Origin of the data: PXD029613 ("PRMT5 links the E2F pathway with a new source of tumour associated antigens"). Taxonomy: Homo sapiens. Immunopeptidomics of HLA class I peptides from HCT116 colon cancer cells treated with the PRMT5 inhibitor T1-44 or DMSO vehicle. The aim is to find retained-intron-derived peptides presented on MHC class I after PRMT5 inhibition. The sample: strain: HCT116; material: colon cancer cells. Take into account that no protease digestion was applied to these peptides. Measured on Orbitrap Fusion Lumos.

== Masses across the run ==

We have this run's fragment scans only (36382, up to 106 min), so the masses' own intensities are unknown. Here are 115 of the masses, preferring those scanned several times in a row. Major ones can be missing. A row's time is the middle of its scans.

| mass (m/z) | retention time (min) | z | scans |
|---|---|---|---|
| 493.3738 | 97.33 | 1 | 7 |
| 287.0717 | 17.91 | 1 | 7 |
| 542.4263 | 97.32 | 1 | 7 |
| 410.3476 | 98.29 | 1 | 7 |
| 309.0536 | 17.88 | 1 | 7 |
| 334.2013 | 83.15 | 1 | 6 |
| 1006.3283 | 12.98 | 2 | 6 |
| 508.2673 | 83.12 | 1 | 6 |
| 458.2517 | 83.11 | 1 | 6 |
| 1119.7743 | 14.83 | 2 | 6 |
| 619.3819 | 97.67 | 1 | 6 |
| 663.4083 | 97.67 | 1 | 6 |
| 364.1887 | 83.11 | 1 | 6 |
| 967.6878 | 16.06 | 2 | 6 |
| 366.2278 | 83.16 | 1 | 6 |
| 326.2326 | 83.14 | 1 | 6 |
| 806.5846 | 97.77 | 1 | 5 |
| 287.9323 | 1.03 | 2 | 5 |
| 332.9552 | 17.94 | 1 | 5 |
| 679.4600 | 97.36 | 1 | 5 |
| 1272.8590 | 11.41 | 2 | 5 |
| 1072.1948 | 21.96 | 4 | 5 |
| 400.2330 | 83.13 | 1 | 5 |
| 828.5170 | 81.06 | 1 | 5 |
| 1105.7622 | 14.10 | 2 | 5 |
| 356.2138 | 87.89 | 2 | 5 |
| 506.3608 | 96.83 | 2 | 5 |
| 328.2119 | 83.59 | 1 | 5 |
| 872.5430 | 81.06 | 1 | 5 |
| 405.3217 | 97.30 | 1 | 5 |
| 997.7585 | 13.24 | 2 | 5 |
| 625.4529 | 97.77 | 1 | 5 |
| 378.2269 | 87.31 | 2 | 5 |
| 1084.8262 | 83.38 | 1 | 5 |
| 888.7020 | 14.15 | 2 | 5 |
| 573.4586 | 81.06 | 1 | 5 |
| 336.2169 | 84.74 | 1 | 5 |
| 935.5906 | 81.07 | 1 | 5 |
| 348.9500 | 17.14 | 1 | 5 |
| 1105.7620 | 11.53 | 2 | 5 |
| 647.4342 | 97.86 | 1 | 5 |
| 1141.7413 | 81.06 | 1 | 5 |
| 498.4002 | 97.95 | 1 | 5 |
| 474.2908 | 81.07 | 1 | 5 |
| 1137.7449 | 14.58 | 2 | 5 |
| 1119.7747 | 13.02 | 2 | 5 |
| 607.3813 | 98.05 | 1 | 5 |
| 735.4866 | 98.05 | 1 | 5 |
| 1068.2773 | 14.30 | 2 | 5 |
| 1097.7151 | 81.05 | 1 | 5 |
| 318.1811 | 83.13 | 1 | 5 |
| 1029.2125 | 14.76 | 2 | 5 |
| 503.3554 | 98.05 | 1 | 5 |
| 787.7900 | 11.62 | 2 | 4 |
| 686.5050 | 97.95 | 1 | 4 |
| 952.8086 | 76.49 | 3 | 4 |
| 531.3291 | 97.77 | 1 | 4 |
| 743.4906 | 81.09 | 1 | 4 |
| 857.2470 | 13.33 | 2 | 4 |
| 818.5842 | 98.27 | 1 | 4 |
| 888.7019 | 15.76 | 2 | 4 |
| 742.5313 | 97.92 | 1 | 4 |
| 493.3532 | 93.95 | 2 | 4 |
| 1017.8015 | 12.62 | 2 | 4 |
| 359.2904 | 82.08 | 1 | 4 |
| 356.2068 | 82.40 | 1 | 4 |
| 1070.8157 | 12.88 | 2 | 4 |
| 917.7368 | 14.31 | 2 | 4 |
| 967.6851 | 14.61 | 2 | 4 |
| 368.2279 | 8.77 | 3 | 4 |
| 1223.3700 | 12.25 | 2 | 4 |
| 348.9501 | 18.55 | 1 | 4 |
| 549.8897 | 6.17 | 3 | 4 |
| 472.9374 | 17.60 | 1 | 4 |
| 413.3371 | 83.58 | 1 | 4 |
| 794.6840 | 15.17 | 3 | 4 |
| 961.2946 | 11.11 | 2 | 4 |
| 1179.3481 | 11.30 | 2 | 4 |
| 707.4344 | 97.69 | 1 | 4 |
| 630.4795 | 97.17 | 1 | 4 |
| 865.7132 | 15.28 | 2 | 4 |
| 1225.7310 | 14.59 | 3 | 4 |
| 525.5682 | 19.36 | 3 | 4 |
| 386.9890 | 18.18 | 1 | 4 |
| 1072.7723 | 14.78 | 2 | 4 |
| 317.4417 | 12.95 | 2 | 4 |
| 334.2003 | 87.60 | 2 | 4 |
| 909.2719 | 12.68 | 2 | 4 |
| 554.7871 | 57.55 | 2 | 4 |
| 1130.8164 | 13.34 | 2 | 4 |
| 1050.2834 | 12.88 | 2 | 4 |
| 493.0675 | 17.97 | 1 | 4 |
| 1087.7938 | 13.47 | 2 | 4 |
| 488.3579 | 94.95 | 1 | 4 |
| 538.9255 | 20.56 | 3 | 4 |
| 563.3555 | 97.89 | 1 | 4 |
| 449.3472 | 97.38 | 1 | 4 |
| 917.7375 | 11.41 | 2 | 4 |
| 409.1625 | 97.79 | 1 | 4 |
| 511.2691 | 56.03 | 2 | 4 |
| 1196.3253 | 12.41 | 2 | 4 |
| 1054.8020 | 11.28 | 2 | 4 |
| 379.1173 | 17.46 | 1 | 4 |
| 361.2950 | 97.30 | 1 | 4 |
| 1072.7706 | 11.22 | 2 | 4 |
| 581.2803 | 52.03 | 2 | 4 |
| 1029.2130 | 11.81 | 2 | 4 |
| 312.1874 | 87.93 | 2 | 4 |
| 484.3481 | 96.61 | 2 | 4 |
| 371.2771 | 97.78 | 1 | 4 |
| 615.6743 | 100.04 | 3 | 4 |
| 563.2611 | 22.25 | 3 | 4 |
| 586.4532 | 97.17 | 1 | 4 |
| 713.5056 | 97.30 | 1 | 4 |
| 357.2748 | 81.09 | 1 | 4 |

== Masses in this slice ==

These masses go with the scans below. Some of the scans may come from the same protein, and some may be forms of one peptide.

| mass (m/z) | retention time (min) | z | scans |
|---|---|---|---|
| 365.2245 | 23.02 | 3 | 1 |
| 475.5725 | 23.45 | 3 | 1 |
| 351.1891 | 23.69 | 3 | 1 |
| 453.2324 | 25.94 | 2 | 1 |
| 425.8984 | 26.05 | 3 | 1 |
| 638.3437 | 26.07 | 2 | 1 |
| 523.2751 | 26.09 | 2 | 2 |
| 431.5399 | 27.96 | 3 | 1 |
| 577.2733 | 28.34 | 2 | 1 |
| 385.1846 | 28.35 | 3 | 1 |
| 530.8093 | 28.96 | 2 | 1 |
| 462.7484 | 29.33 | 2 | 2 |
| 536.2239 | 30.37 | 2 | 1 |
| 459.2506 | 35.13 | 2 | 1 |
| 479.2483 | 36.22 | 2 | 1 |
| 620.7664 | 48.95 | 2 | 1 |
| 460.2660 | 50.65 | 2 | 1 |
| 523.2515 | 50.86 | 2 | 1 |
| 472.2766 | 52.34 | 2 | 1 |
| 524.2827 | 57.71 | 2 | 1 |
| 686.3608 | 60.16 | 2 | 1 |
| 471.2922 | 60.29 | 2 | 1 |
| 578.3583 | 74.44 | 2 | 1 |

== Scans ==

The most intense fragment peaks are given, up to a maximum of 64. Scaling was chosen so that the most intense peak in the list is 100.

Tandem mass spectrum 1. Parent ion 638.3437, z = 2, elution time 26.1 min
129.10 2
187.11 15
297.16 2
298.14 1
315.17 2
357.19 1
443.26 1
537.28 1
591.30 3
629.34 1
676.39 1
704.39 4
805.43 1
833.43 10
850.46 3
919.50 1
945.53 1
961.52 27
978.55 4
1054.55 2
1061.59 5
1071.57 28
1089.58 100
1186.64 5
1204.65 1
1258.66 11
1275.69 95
Fragment assignments: [(187.11, "y(2)"), (297.16, "y(3)-H2O"), (298.14, "y(3)-NH3"), (315.17, "y(3)"), (357.19, "b(3)"), (443.26, "y(4)"), (591.30, "b(5)"), (629.34, "p-H2O++"), (676.39, "a(6)"), (704.39, "b(6)"), (805.43, "a(7)"), (833.43, "b(7)"), (919.50, "y(8)"), (961.52, "b(8)"), (1061.59, "a(9)"), (1071.57, "b(9)-H2O"), (1089.58, "b(9)"), (1186.64, "b(10)"), (1275.69, "p")]
Putative peptide: REAPHLEKQPA - 0.99
From: A-kinase-interacting protein 1 (AKIP1, Q9NQ31)

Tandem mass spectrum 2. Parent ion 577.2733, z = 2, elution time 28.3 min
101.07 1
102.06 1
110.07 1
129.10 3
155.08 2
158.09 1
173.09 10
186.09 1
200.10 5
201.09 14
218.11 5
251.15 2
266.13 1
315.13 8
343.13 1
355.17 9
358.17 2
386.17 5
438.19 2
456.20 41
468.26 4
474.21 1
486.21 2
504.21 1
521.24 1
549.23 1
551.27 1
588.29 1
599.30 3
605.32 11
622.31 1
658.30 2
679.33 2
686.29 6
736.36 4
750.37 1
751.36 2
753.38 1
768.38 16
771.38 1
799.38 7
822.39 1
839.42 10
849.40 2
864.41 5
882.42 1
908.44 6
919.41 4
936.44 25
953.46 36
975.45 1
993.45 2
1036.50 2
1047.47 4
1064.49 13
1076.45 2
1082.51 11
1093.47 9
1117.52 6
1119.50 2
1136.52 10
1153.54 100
Fragment assignments: [(101.07, "imm Q"), (102.06, "imm E"), (110.07, "imm H"), (158.09, "NA-CO internal"), (173.09, "a(2)"), (186.09, "NA internal"), (200.10, "y(2)-H2O"), (201.09, "b(2)"), (218.11, "y(2)"), (251.15, "HI internal"), (266.13, "HQ internal"), (315.13, "b(3)"), (355.17, "y(3)"), (358.17, "a(4)"), (386.17, "b(4)"), (468.26, "y(4)"), (486.21, "NAYH internal"), (521.24, "a(5)"), (549.23, "b(5)"), (551.27, "YHIH internal"), (588.29, "y(5)-NH3"), (605.32, "y(5)"), (658.30, "a(6)"), (686.29, "b(6)"), (751.36, "y(6)-NH3"), (768.38, "y(6)"), (771.38, "a(7)"), (799.38, "b(7)"), (822.39, "y(7)-NH3"), (839.42, "y(7)"), (908.44, "a(8)"), (919.41, "b(8)-NH3"), (936.44, "b(8)"), (953.46, "y(8)"), (1036.50, "a(9)"), (1047.47, "b(9)-NH3"), (1064.49, "b(9)"), (1082.51, "y(9)"), (1153.54, "p")]
Putative peptide: AENAYHIHQA - 0.99
From: Chromatin-remodeling ATPase INO80 (INO80, Q9ULG1)

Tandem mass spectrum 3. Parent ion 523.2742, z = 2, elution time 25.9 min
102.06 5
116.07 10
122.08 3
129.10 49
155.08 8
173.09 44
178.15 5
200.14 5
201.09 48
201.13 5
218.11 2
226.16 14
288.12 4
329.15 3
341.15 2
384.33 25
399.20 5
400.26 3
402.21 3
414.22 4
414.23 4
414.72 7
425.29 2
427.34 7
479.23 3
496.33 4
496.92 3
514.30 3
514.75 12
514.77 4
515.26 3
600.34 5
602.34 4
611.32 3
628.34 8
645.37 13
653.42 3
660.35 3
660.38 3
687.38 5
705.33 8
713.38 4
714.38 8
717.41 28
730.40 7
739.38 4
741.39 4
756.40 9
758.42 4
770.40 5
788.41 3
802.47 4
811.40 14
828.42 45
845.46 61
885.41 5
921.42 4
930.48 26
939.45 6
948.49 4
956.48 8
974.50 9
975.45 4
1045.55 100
Fragment assignments: [(102.06, "imm E"), (116.07, "y(1)"), (173.09, "a(2)"), (201.09, "b(2)"), (226.16, "y(2)-H2O"), (329.15, "b(3)"), (414.72, "y(7)-NH3++"), (660.38, "y(5)"), (705.33, "b(6)"), (717.41, "y(6)"), (930.48, "b(8)"), (974.50, "y(8)"), (1045.55, "p")]
Putative peptide: AEQGYRPKP - 0.99
From: Trichoplein keratin filament-binding protein (TCHP, Q9BT92)

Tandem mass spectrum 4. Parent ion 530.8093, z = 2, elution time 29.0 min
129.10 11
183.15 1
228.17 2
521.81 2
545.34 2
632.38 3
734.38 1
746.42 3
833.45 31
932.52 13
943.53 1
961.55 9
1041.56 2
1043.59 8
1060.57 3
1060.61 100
Fragment assignments: [(228.17, "b(2)"), (521.81, "p-H2O++"), (545.34, "y(5)"), (632.38, "y(6)"), (746.42, "y(7)"), (833.45, "y(8)"), (932.52, "y(9)"), (943.53, "b(9)"), (1060.61, "p")]
Putative peptide: KVSNSGITRV - 0.99
From: T-complex protein 1 subunit delta (CCT4, P50991)

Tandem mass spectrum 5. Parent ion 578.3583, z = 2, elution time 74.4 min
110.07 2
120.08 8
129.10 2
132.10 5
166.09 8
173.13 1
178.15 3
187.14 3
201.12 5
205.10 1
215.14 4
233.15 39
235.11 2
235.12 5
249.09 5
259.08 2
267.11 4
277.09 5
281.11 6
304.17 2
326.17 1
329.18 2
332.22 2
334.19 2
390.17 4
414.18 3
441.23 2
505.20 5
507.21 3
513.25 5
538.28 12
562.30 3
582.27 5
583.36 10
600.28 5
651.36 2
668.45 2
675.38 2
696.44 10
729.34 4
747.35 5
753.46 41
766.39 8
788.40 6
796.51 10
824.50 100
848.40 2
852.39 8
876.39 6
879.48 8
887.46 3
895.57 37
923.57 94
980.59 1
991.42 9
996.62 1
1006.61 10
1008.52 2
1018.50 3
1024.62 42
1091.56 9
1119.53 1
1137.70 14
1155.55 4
Fragment assignments: [(132.10, "y(1)"), (173.13, "VT-CO internal"), (201.12, "VT internal"), (215.14, "y(2)-H2O"), (233.15, "y(2)"), (329.18, "GAVT internal"), (332.22, "y(3)"), (583.36, "b(5)"), (668.45, "a(6)"), (696.44, "b(6)"), (753.46, "b(7)"), (796.51, "a(8)"), (824.50, "b(8)"), (895.57, "a(9)"), (923.57, "b(9)"), (996.62, "a(10)"), (1006.61, "b(10)-H2O"), (1024.62, "b(10)")]
Putative peptide: RLLAEIGAVTL - 0.99
From: tRNA-splicing endonuclease subunit Sen34 (TSEN34, Q9BSV6)
Probable second peptide in the scan: M[+15.9949]EIDIPHVW (2+, m/z 578.28): y(1) 205.10, b(2) 277.09, y(2) 304.17, b(3) 390.17, y(3) 441.23, b(4) 505.20, y(4) 538.28, y(5) 651.36, y(6) 766.39, b(7) 852.39, y(7) 879.48, y(8) 1008.52

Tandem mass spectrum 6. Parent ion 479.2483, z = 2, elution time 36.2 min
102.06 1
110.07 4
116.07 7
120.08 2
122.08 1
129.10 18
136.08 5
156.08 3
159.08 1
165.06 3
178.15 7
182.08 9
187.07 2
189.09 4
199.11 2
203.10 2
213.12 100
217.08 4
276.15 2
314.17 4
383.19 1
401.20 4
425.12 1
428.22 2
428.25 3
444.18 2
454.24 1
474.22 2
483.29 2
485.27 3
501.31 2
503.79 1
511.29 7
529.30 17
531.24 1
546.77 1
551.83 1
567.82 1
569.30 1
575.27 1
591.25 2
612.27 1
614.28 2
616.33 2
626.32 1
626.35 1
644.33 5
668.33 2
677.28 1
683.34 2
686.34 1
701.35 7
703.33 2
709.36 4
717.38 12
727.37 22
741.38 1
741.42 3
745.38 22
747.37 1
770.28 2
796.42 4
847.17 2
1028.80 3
Fragment assignments: [(102.06, "imm E"), (116.07, "y(1)"), (159.08, "EG-CO internal"), (187.07, "EG internal"), (189.09, "a(2)"), (199.11, "TP internal"), (213.12, "y(2)"), (217.08, "b(2)"), (314.17, "y(3)"), (401.20, "EGLT internal"), (428.25, "KEGL internal"), (474.22, "b(4)"), (531.24, "b(5)"), (616.33, "a(6)"), (626.32, "b(6)-H2O"), (644.33, "b(6)"), (717.38, "a(7)"), (727.37, "b(7)-H2O"), (741.42, "y(7)"), (745.38, "b(7)")]
Putative peptide: SEKEGLTPP - 0.99
From: Nuclear envelope pore membrane protein POM 121C (POM121C, A8CG34)

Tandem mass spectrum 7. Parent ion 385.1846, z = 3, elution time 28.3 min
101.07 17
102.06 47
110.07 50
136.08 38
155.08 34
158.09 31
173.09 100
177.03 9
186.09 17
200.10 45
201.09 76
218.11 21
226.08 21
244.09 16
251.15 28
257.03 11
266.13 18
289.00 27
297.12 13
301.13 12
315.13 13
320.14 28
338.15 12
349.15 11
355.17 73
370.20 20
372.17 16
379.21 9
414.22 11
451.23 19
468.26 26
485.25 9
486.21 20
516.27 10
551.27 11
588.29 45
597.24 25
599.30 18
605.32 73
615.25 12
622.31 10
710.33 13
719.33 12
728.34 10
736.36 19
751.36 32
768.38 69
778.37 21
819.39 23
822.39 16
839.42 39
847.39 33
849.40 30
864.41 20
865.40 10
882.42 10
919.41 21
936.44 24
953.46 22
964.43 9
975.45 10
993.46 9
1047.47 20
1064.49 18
Same neutral mass as scan 2, at another charge and at about the same time. Recurring here: that scan's b(9), y(2), y(3), y(4), y(5), y(6), y(7) and y(8).
Fragment assignments: [(101.07, "imm Q"), (102.06, "imm E"), (110.07, "imm H"), (136.08, "imm Y"), (158.09, "NA-CO internal"), (173.09, "a(2)"), (186.09, "NA internal"), (200.10, "y(2)-H2O"), (201.09, "b(2)"), (218.11, "y(2)"), (226.08, "EN-H2O internal"), (244.09, "EN internal"), (251.15, "HI internal"), (266.13, "HQ internal"), (297.12, "b(3)-H2O"), (301.13, "YH internal"), (315.13, "b(3)"), (338.15, "y(3)-NH3"), (349.15, "NAY internal"), (355.17, "y(3)"), (372.17, "AYH internal"), (379.21, "IHQ internal"), (414.22, "YHI internal"), (451.23, "y(4)-NH3"), (468.26, "y(4)"), (485.25, "AYHI internal"), (486.21, "NAYH internal"), (516.27, "HIHQ internal"), (551.27, "YHIH internal"), (588.29, "y(5)-NH3"), (605.32, "y(5)"), (751.36, "y(6)-NH3"), (768.38, "y(6)"), (822.39, "y(7)-NH3"), (839.42, "y(7)"), (919.41, "b(8)-NH3"), (936.44, "b(8)"), (953.46, "y(8)"), (1047.47, "b(9)-NH3"), (1064.49, "b(9)")]
Putative peptide: AENAYHIHQA - 0.99
From: Chromatin-remodeling ATPase INO80 (INO80, Q9ULG1)

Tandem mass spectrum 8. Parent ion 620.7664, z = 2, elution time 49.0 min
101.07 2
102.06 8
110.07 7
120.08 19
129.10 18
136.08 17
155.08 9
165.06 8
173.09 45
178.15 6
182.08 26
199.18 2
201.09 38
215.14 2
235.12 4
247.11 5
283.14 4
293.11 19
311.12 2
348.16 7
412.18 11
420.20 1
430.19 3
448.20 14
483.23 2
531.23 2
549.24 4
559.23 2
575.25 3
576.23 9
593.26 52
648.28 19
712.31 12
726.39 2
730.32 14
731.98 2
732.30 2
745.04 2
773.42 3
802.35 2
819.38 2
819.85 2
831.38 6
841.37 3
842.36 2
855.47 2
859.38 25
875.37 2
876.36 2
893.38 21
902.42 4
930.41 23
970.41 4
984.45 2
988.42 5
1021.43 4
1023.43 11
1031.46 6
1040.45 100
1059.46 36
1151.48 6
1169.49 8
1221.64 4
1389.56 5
Fragment assignments: [(101.07, "imm Q"), (102.06, "imm E"), (110.07, "imm H"), (120.08, "imm F"), (136.08, "imm Y"), (155.08, "PG internal"), (173.09, "a(2)"), (182.08, "y(1)"), (201.09, "b(2)"), (235.12, "HP internal"), (283.14, "PGQ internal"), (293.11, "y(2)-H2O"), (311.12, "y(2)"), (348.16, "b(3)"), (412.18, "PGQE internal"), (420.20, "HPGQ internal"), (448.20, "FYH internal"), (575.25, "y(5)-H2O"), (576.23, "y(5)-NH3"), (593.26, "y(5)"), (648.28, "b(5)"), (712.31, "y(6)-H2O"), (730.32, "y(6)"), (802.35, "b(7)"), (875.37, "y(7)-H2O"), (876.36, "y(7)-NH3"), (893.38, "y(7)"), (902.42, "a(8)"), (930.41, "b(8)"), (1023.43, "y(8)-NH3"), (1031.46, "a(9)"), (1040.45, "y(8)"), (1059.46, "b(9)"), (1151.48, "y(9)-H2O"), (1169.49, "y(9)")]
Putative peptide: AEFYHPGQEY - 0.99
From: Casein kinase II subunit alpha (CSNK2A1, P68400) (or a close relative)

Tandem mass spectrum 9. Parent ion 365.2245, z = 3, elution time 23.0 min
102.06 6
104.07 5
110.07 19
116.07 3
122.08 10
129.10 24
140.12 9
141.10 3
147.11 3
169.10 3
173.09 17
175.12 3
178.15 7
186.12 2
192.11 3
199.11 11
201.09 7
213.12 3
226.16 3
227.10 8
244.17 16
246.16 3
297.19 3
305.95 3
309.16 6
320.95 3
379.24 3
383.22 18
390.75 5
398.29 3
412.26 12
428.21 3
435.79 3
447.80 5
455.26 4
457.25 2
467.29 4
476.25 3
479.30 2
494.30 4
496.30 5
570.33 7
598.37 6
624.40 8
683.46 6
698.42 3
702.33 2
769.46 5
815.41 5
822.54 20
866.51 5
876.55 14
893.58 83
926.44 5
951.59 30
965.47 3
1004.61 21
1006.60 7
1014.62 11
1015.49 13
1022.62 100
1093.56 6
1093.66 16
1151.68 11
Fragment assignments: -
Putative peptide: unidentified

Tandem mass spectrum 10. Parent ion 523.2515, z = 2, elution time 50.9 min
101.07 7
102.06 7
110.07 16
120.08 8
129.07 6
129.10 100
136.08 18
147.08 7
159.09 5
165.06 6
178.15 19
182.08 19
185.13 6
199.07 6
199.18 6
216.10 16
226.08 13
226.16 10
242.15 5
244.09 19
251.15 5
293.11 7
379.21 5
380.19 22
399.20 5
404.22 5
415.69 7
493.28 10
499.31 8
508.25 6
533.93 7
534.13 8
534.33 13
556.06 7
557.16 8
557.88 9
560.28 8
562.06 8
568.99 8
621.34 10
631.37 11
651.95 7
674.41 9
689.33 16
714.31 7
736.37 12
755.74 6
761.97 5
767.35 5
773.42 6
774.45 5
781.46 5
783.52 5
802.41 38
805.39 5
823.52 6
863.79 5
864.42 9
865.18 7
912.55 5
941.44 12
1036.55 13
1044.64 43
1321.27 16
Fragment assignments: [(101.07, "imm Q"), (102.06, "imm E"), (110.07, "imm H"), (136.08, "imm Y"), (182.08, "y(1)"), (216.10, "a(2)"), (226.08, "b(2)-H2O"), (244.09, "b(2)"), (293.11, "y(2)-NH3"), (379.21, "HLQ internal"), (380.19, "LEH internal"), (493.28, "LEHL internal"), (508.25, "EHLQ internal"), (560.28, "y(4)"), (689.33, "y(5)"), (736.37, "b(6)"), (802.41, "y(6)"), (864.42, "b(7)")]
Putative peptide: NELEHLQY - 0.99
From: BBSome complex member BBS7 (BBS7, Q8IWZ6)

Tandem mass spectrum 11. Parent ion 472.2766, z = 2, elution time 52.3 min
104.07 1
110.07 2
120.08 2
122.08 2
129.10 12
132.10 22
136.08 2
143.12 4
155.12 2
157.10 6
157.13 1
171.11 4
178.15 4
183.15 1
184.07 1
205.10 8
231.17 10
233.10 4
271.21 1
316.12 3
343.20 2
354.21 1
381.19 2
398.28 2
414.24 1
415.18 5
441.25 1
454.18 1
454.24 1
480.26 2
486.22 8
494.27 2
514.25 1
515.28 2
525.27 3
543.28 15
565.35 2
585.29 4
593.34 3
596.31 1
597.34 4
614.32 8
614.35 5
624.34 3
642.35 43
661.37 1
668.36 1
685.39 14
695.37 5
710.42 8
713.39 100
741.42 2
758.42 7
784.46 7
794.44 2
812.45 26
Fragment assignments: [(132.10, "y(1)"), (143.12, "GL-CO internal"), (171.11, "GL internal"), (231.17, "y(2)"), (414.24, "b(4)"), (415.18, "DGLE internal"), (515.28, "a(5)"), (525.27, "b(5)-H2O"), (543.28, "b(5)"), (614.35, "a(6)"), (624.34, "b(6)-H2O"), (642.35, "b(6)"), (685.39, "a(7)"), (695.37, "b(7)-H2O"), (713.39, "b(7)"), (784.46, "a(8)"), (794.44, "b(8)-H2O"), (812.45, "b(8)")]
Putative peptide: KDGLEVAVL - 0.55 / KVDEAVAVL - 0.35

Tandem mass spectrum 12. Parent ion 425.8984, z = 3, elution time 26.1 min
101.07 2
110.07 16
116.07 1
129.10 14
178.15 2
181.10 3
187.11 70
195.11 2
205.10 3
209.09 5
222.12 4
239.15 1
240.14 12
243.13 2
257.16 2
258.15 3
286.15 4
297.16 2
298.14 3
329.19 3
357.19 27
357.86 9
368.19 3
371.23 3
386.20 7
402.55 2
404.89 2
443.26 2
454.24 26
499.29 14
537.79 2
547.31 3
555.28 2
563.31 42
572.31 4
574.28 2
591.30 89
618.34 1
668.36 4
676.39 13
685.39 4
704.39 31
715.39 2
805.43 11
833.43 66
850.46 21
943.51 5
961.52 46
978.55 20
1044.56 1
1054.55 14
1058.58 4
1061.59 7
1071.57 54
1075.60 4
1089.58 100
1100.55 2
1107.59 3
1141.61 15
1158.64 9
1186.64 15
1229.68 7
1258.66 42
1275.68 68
Same neutral mass as scan 1, in a different charge state and at about the same time. Shared peaks include scan 1's b(5), b(6), b(7), b(8), b(9), b(10), y(2) and y(4).
Fragment assignments: [(101.07, "imm Q"), (110.07, "imm H"), (187.11, "y(2)"), (240.14, "EK-H2O internal"), (243.13, "LE internal"), (257.16, "KQ internal"), (258.15, "EK internal"), (286.15, "b(2)"), (297.16, "y(3)-H2O"), (298.14, "y(3)-NH3"), (329.19, "a(3)"), (357.19, "b(3)"), (368.19, "EKQ-H2O internal"), (371.23, "LEK internal"), (386.20, "EKQ internal"), (443.26, "y(4)"), (454.24, "b(4)"), (499.29, "LEKQ internal"), (555.28, "y(5)-NH3"), (563.31, "a(5)"), (572.31, "y(5)"), (574.28, "b(5)-NH3"), (591.30, "b(5)"), (668.36, "y(6)-NH3"), (676.39, "a(6)"), (685.39, "y(6)"), (704.39, "b(6)"), (805.43, "a(7)"), (833.43, "b(7)"), (943.51, "b(8)-H2O"), (961.52, "b(8)"), (1061.59, "a(9)"), (1071.57, "b(9)-H2O"), (1089.58, "b(9)"), (1158.64, "a(10)"), (1186.64, "b(10)"), (1275.68, "p")]
Putative peptide: REAPHLEKQPA - 0.99
From: A-kinase-interacting protein 1 (AKIP1, Q9NQ31)

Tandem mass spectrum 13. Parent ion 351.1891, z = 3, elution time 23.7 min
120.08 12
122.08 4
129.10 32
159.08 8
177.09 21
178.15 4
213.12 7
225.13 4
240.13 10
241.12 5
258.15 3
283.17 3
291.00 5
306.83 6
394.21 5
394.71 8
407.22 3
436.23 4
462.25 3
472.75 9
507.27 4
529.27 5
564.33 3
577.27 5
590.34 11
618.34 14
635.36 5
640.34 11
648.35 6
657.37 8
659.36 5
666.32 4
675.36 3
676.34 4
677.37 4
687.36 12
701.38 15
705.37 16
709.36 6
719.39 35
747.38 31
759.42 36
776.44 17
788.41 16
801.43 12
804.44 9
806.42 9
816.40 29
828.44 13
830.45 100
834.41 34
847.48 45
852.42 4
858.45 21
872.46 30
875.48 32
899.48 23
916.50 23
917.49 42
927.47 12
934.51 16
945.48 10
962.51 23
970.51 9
Fragment assignments: [(120.08, "imm F"), (159.08, "y(2)-H2O"), (177.09, "y(2)"), (240.13, "b(2)-H2O"), (241.12, "b(2)-NH3"), (258.15, "b(2)"), (394.21, "b(6)-NH3++"), (462.25, "RFAS internal"), (472.75, "b(8)-H2O++"), (529.27, "EKDR internal"), (640.34, "b(5)-NH3"), (657.37, "b(5)"), (666.32, "y(6)"), (776.44, "a(6)"), (804.44, "b(6)"), (847.48, "a(7)"), (858.45, "b(7)-NH3"), (875.48, "b(7)"), (934.51, "a(8)"), (945.48, "b(8)-NH3"), (962.51, "b(8)")]
Putative peptide: KEKDRFASA - 0.99
From: Protein PALS1 (PALS1, Q8N3R9)

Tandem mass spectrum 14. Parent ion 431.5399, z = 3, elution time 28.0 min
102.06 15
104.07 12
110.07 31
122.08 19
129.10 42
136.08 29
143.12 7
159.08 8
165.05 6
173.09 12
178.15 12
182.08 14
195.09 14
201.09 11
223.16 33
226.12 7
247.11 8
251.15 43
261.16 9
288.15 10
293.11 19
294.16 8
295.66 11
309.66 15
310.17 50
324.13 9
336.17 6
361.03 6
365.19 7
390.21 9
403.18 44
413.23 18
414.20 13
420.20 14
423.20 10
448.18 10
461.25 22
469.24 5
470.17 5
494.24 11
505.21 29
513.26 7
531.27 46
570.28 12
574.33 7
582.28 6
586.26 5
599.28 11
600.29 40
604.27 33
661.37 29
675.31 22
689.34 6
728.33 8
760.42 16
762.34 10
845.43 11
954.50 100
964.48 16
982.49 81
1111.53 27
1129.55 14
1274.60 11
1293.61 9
Fragment assignments: [(102.06, "imm E"), (110.07, "imm H"), (136.08, "imm Y"), (159.08, "SA internal"), (182.08, "y(1)"), (195.09, "GH internal"), (288.15, "b(2)"), (293.11, "y(2)-H2O"), (294.16, "VGH internal"), (309.66, "b(5)++"), (324.13, "GHE internal"), (336.17, "b(6)-H2O++"), (365.19, "AVGH internal"), (403.18, "b(3)"), (423.20, "VGHE internal"), (448.18, "y(3)"), (505.21, "y(4)"), (513.26, "b(4)-H2O"), (531.27, "b(4)"), (586.26, "y(5)-H2O"), (600.29, "b(5)-H2O"), (604.27, "y(5)"), (675.31, "y(6)"), (689.34, "b(6)"), (762.34, "y(7)"), (845.43, "b(8)"), (954.50, "a(9)"), (964.48, "b(9)-H2O"), (982.49, "b(9)"), (1111.53, "b(10)")]
Putative peptide: RMDKSAVGHEY - 0.99
From: Src substrate cortactin (CTTN, Q14247) (or a close relative)

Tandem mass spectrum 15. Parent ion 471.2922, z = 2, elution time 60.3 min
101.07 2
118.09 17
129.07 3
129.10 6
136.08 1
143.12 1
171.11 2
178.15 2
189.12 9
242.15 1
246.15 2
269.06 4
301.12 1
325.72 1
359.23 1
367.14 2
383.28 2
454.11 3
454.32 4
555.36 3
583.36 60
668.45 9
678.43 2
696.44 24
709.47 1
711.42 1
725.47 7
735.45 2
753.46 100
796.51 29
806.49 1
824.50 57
Against scan 5, the neutral mass is about 214.13 Da lighter. Recurring here: that scan's b(5), b(6), b(7) and b(8). Moved by the same mass: scan 5's y(3) to 118.09 (y(1) here).
Fragment assignments: [(101.07, "GA-CO internal"), (118.09, "y(1)"), (129.07, "GA internal"), (171.11, "y(2)-H2O"), (189.12, "y(2)"), (242.15, "IGA internal"), (246.15, "y(3)"), (359.23, "y(4)"), (383.28, "b(3)"), (454.32, "b(4)"), (555.36, "a(5)"), (583.36, "b(5)"), (668.45, "a(6)"), (678.43, "b(6)-H2O"), (696.44, "b(6)"), (725.47, "a(7)"), (735.45, "b(7)-H2O"), (753.46, "b(7)"), (796.51, "a(8)"), (806.49, "b(8)-H2O"), (824.50, "b(8)")]
Putative peptide: RLLAEIGAV - 0.99
From: tRNA-splicing endonuclease subunit Sen34 (TSEN34, Q9BSV6)

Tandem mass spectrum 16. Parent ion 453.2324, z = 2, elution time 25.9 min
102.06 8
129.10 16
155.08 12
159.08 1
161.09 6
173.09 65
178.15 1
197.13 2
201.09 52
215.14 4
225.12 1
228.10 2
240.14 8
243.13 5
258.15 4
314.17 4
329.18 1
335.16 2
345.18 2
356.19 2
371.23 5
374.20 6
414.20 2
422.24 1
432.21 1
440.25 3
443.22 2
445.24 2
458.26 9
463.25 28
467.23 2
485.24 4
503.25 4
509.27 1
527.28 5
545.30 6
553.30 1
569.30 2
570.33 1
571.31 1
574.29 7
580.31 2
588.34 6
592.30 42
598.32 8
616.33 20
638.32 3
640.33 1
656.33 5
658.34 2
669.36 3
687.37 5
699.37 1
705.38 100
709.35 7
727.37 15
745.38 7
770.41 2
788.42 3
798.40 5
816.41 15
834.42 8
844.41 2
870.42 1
Fragment assignments: [(102.06, "imm E"), (159.08, "SA internal"), (161.09, "y(2)"), (173.09, "a(2)"), (201.09, "b(2)"), (215.14, "EL-CO internal"), (225.12, "EL-H2O internal"), (240.14, "EK-H2O internal"), (243.13, "EL internal"), (258.15, "EK internal"), (314.17, "b(3)"), (335.16, "y(4)"), (345.18, "EKS internal"), (371.23, "LEK internal"), (374.20, "KSSA internal"), (432.21, "EKSS internal"), (443.22, "b(4)"), (445.24, "y(5)-H2O"), (458.26, "LEKS internal"), (463.25, "y(5)"), (553.30, "b(5)-H2O"), (571.31, "b(5)"), (574.29, "y(6)-H2O"), (592.30, "y(6)"), (640.33, "b(6)-H2O"), (658.34, "b(6)"), (687.37, "y(7)-H2O"), (705.38, "y(7)"), (727.37, "b(7)-H2O"), (745.38, "b(7)"), (788.42, "a(8)"), (798.40, "b(8)-H2O"), (816.41, "b(8)"), (834.42, "y(8)")]
Putative peptide: AELEKSSAA - 0.99
From: Hyaluronan mediated motility receptor (HMMR, O75330)

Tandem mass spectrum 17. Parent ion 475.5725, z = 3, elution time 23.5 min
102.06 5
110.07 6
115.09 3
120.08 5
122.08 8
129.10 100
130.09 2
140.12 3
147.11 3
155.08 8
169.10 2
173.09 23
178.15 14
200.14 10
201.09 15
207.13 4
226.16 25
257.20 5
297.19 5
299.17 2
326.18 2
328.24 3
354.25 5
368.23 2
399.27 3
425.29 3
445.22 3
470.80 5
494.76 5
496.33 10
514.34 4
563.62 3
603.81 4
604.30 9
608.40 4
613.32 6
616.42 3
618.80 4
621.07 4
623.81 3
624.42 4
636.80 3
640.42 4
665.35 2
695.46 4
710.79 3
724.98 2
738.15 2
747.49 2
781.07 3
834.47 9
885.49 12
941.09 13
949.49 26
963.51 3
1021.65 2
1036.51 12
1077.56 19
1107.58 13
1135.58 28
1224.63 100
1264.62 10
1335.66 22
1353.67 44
Fragment assignments: [(102.06, "imm E"), (110.07, "imm H"), (120.08, "imm F"), (173.09, "a(2)"), (201.09, "b(2)"), (326.18, "y(3)"), (603.81, "y(10)-H2O++"), (604.30, "y(10)-NH3++"), (618.80, "b(10)++"), (834.47, "y(7)"), (963.51, "y(8)"), (1077.56, "y(9)"), (1224.63, "y(10)"), (1335.66, "b(11)"), (1353.67, "y(11)")]
Putative peptide: AEFNEHRKSHVA - 0.99
From: Zinc finger protein 275 (ZNF275, Q9NSD4)

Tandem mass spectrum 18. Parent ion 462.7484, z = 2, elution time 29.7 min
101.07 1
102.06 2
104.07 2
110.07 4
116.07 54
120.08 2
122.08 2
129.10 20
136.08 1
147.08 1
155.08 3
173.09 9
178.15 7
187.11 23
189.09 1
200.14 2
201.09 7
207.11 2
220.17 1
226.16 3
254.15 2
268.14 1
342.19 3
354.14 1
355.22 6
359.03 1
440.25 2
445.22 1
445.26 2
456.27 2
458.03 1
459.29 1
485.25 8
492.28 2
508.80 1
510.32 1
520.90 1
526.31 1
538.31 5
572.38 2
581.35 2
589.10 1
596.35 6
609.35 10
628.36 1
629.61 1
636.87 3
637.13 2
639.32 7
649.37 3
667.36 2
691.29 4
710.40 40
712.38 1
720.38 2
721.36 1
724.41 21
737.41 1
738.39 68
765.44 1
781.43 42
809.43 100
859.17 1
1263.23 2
Fragment assignments: [(101.07, "imm Q"), (102.06, "imm E"), (116.07, "y(1)"), (155.08, "PG internal"), (173.09, "a(2)"), (187.11, "y(2)"), (201.09, "b(2)"), (254.15, "PGV internal"), (440.25, "y(5)"), (485.25, "b(4)"), (596.35, "y(6)"), (639.32, "b(6)"), (710.40, "a(7)"), (720.38, "b(7)-H2O"), (721.36, "b(7)-NH3"), (724.41, "y(7)"), (738.39, "b(7)"), (781.43, "a(8)"), (809.43, "b(8)")]
Putative peptide: AEQRPGVAP - 0.99
From: Zinc finger protein 784 (ZNF784, Q8NCA9)

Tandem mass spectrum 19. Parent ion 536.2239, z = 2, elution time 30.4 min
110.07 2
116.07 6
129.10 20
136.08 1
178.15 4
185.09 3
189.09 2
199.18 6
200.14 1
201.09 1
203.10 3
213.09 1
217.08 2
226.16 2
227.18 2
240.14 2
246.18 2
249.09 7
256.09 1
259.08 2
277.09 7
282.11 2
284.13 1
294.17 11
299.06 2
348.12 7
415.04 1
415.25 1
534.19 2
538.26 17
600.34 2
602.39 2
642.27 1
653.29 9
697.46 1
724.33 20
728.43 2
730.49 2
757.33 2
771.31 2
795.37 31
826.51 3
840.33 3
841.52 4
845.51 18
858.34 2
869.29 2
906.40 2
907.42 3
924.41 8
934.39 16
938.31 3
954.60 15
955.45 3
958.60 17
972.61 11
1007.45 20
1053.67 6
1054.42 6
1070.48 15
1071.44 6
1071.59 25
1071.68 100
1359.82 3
Fragment assignments: [(136.08, "imm Y"), (201.09, "y(2)-H2O"), (213.09, "b(2)-CH4SO"), (249.09, "a(2)"), (259.08, "b(2)-H2O"), (277.09, "b(2)"), (284.13, "b(3)-CH4SO"), (348.12, "b(3)"), (534.19, "b(5)"), (538.26, "y(4)"), (653.29, "y(5)"), (724.33, "y(6)"), (795.37, "y(7)"), (906.40, "y(8)-H2O"), (924.41, "y(8)"), (1071.44, "p")]
Putative peptide: M[+15.9949]EAADYREA - 0.99
From: Src substrate cortactin (CTTN, Q14247)

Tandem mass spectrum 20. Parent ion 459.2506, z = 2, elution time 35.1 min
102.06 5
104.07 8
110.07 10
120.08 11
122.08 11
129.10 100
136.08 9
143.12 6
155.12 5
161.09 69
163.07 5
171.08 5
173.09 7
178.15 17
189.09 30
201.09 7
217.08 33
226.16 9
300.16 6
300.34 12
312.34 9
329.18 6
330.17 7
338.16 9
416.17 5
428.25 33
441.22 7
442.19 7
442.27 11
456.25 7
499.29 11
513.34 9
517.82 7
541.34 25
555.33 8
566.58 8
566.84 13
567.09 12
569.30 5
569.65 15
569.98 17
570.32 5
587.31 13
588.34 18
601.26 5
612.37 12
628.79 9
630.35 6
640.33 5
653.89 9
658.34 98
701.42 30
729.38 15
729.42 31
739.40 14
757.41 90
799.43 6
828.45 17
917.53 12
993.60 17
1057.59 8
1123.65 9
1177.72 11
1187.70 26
Fragment assignments: [(102.06, "imm E"), (161.09, "y(2)"), (173.09, "EA-CO internal"), (189.09, "a(2)"), (201.09, "EA internal"), (217.08, "b(2)"), (300.16, "EAV internal"), (329.18, "KEA internal"), (330.17, "b(3)"), (428.25, "KEAV internal"), (442.27, "IKEA internal"), (569.30, "b(5)-H2O"), (587.31, "b(5)"), (588.34, "y(6)"), (630.35, "a(6)"), (640.33, "b(6)-H2O"), (658.34, "b(6)"), (701.42, "y(7)"), (729.42, "a(7)"), (739.40, "b(7)-H2O"), (757.41, "b(7)"), (828.45, "b(8)")]
Putative peptide: SEIKEAVAA - 0.99
From: Ribosome quality control complex subunit TCF25 (TCF25, Q9BQ70)

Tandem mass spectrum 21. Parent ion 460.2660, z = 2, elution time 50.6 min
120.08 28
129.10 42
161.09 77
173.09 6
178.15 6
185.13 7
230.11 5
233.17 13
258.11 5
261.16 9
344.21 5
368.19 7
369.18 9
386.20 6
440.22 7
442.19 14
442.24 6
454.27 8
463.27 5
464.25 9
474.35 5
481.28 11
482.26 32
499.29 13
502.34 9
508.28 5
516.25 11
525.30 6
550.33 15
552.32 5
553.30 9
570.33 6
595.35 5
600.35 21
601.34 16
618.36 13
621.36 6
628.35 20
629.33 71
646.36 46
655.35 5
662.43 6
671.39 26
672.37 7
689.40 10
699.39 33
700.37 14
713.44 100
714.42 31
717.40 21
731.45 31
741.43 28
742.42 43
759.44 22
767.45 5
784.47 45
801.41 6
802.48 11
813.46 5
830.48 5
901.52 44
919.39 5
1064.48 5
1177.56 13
Fragment assignments: [(120.08, "imm F"), (161.09, "y(2)"), (230.11, "a(2)"), (258.11, "b(2)"), (368.19, "b(3)-H2O"), (369.18, "b(3)-NH3"), (386.20, "b(3)"), (481.28, "b(4)-H2O"), (482.26, "b(4)-NH3"), (499.29, "b(4)"), (502.34, "KIFI internal"), (618.36, "a(5)"), (628.35, "b(5)-H2O"), (629.33, "b(5)-NH3"), (646.36, "b(5)"), (662.43, "y(6)"), (731.45, "a(6)"), (741.43, "b(6)-H2O"), (742.42, "b(6)-NH3"), (759.44, "b(6)"), (802.48, "a(7)"), (813.46, "b(7)-NH3"), (830.48, "b(7)")]
Putative peptide: QEKIFIAA - 0.99
From: BBSome complex member BBS7 (BBS7, Q8IWZ6)

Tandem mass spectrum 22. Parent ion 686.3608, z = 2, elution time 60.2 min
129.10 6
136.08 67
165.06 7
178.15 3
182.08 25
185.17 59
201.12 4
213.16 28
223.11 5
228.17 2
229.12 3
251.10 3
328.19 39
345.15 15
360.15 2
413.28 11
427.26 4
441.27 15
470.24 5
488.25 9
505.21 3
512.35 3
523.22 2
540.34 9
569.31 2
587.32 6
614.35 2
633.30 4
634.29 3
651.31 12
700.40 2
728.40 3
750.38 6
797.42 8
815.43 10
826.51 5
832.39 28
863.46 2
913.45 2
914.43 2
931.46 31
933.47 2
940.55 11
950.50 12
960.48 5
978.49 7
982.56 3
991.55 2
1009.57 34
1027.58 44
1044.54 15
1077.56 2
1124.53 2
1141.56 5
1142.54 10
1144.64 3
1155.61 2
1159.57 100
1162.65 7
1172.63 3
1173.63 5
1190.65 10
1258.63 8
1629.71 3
Fragment assignments: [(136.08, "imm Y"), (182.08, "y(1)"), (185.17, "a(2)"), (201.12, "DI-CO internal"), (213.16, "b(2)"), (223.11, "SY-CO internal"), (228.17, "VK internal"), (229.12, "DI internal"), (251.10, "SY internal"), (328.19, "b(3)"), (345.15, "y(2)"), (360.15, "GTNS internal"), (413.28, "a(4)"), (427.26, "VDIV internal"), (441.27, "b(4)"), (512.35, "a(5)"), (540.34, "b(5)"), (587.32, "b(11)-NH3++"), (826.51, "b(8)"), (832.39, "y(7)"), (913.45, "y(8)-H2O"), (914.43, "y(8)-NH3"), (931.46, "y(8)"), (940.55, "b(9)"), (1009.57, "b(10)-H2O"), (1027.58, "b(10)"), (1044.54, "y(9)"), (1141.56, "y(10)-H2O"), (1142.54, "y(10)-NH3"), (1159.57, "y(10)"), (1162.65, "a(11)"), (1172.63, "b(11)-H2O"), (1173.63, "b(11)-NH3"), (1190.65, "b(11)"), (1258.63, "y(11)")]
Putative peptide: LVDIVKGTNSYY - 0.99
From: Poly [ADP-ribose] polymerase 1 (PARP1, P09874)

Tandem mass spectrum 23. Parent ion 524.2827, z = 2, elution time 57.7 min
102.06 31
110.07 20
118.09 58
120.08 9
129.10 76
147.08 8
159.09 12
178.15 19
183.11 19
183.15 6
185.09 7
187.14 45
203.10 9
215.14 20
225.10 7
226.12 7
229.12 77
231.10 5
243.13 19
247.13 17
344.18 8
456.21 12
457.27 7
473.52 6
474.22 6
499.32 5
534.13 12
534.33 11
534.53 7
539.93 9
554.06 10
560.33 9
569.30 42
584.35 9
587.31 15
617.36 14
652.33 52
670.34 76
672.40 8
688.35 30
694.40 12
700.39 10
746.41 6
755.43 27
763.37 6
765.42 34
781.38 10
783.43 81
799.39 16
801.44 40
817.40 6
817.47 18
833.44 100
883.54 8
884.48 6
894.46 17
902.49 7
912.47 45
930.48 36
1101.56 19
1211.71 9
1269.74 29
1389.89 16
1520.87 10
Fragment assignments: [(102.06, "a(1)"), (118.09, "y(1)"), (187.14, "IT-CO internal"), (203.10, "a(2)"), (215.14, "IT internal"), (229.12, "y(2)-H2O"), (231.10, "b(2)"), (243.13, "LE internal"), (247.13, "y(2)"), (344.18, "TLE internal"), (456.21, "b(4)-H2O"), (457.27, "ITLE internal"), (474.22, "b(4)"), (569.30, "b(5)-H2O"), (587.31, "b(5)"), (670.34, "b(6)-H2O"), (688.35, "b(6)"), (783.43, "b(7)-H2O"), (801.44, "b(7)"), (817.47, "y(7)"), (902.49, "a(8)"), (912.47, "b(8)-H2O"), (930.48, "b(8)")]
Putative peptide: ETDKITLEV - 0.99
From: V-type proton ATPase catalytic subunit A (ATP6V1A, P38606)

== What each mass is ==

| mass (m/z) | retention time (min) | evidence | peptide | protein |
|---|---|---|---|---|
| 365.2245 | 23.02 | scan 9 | not assigned | - |
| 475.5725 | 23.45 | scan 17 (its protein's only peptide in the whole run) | AEFNEHRKSHVA | ZNF275 (rests on one peptide) |
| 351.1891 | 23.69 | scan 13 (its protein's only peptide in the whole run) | KEKDRFASA | PALS1 (rests on one peptide) |
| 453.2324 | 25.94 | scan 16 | AELEKSSAA | HMMR |
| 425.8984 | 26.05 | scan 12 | REAPHLEKQPA | AKIP1 |
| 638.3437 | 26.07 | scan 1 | REAPHLEKQPA | AKIP1 |
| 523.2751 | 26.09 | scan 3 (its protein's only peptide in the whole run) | AEQGYRPKP | TCHP (rests on one peptide) |
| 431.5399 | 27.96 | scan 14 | RMDKSAVGHEY | CTTN (or a close relative) |
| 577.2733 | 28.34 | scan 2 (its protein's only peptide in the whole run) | AENAYHIHQA | INO80 (rests on one peptide) |
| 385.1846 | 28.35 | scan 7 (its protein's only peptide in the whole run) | AENAYHIHQA | INO80 (rests on one peptide) |
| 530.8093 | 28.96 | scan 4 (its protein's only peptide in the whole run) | KVSNSGITRV | CCT4 (rests on one peptide) |
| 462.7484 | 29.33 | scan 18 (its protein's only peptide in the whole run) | AEQRPGVAP | ZNF784 (rests on one peptide) |
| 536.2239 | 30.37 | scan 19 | M[+15.9949]EAADYREA | CTTN |
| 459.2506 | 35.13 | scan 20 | SEIKEAVAA | TCF25 |
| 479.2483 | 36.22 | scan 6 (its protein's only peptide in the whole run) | SEKEGLTPP | POM121C (rests on one peptide) |
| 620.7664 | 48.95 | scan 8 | AEFYHPGQEY | CSNK2A1 (or a close relative) |
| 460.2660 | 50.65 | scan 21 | QEKIFIAA | BBS7 |
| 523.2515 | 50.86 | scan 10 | NELEHLQY | BBS7 |
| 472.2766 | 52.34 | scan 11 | KDGLEVAVL (uncertain) | - |
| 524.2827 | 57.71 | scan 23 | ETDKITLEV | ATP6V1A |
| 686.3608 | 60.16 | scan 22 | LVDIVKGTNSYY | PARP1 |
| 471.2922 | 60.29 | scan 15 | RLLAEIGAV | TSEN34 |
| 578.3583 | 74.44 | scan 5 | RLLAEIGAVTL | TSEN34 |

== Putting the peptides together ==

- Scans 5 and 15: 2 peptides of tRNA-splicing endonuclease subunit Sen34 (TSEN34, Q9BSV6). These scans cover residues 58-68 of its 310 residues.
- Scans 10 and 21: 2 peptides of BBSome complex member BBS7 (BBS7, Q8IWZ6). These scans cover residues 79-86 and 347-354 of its 715 residues.
- Scans 14 and 19: 2 peptides of Src substrate cortactin (CTTN, Q14247). These scans cover residues 94-104 and 448-456 of its 550 residues. 1 of the peptides could also come from a close relative.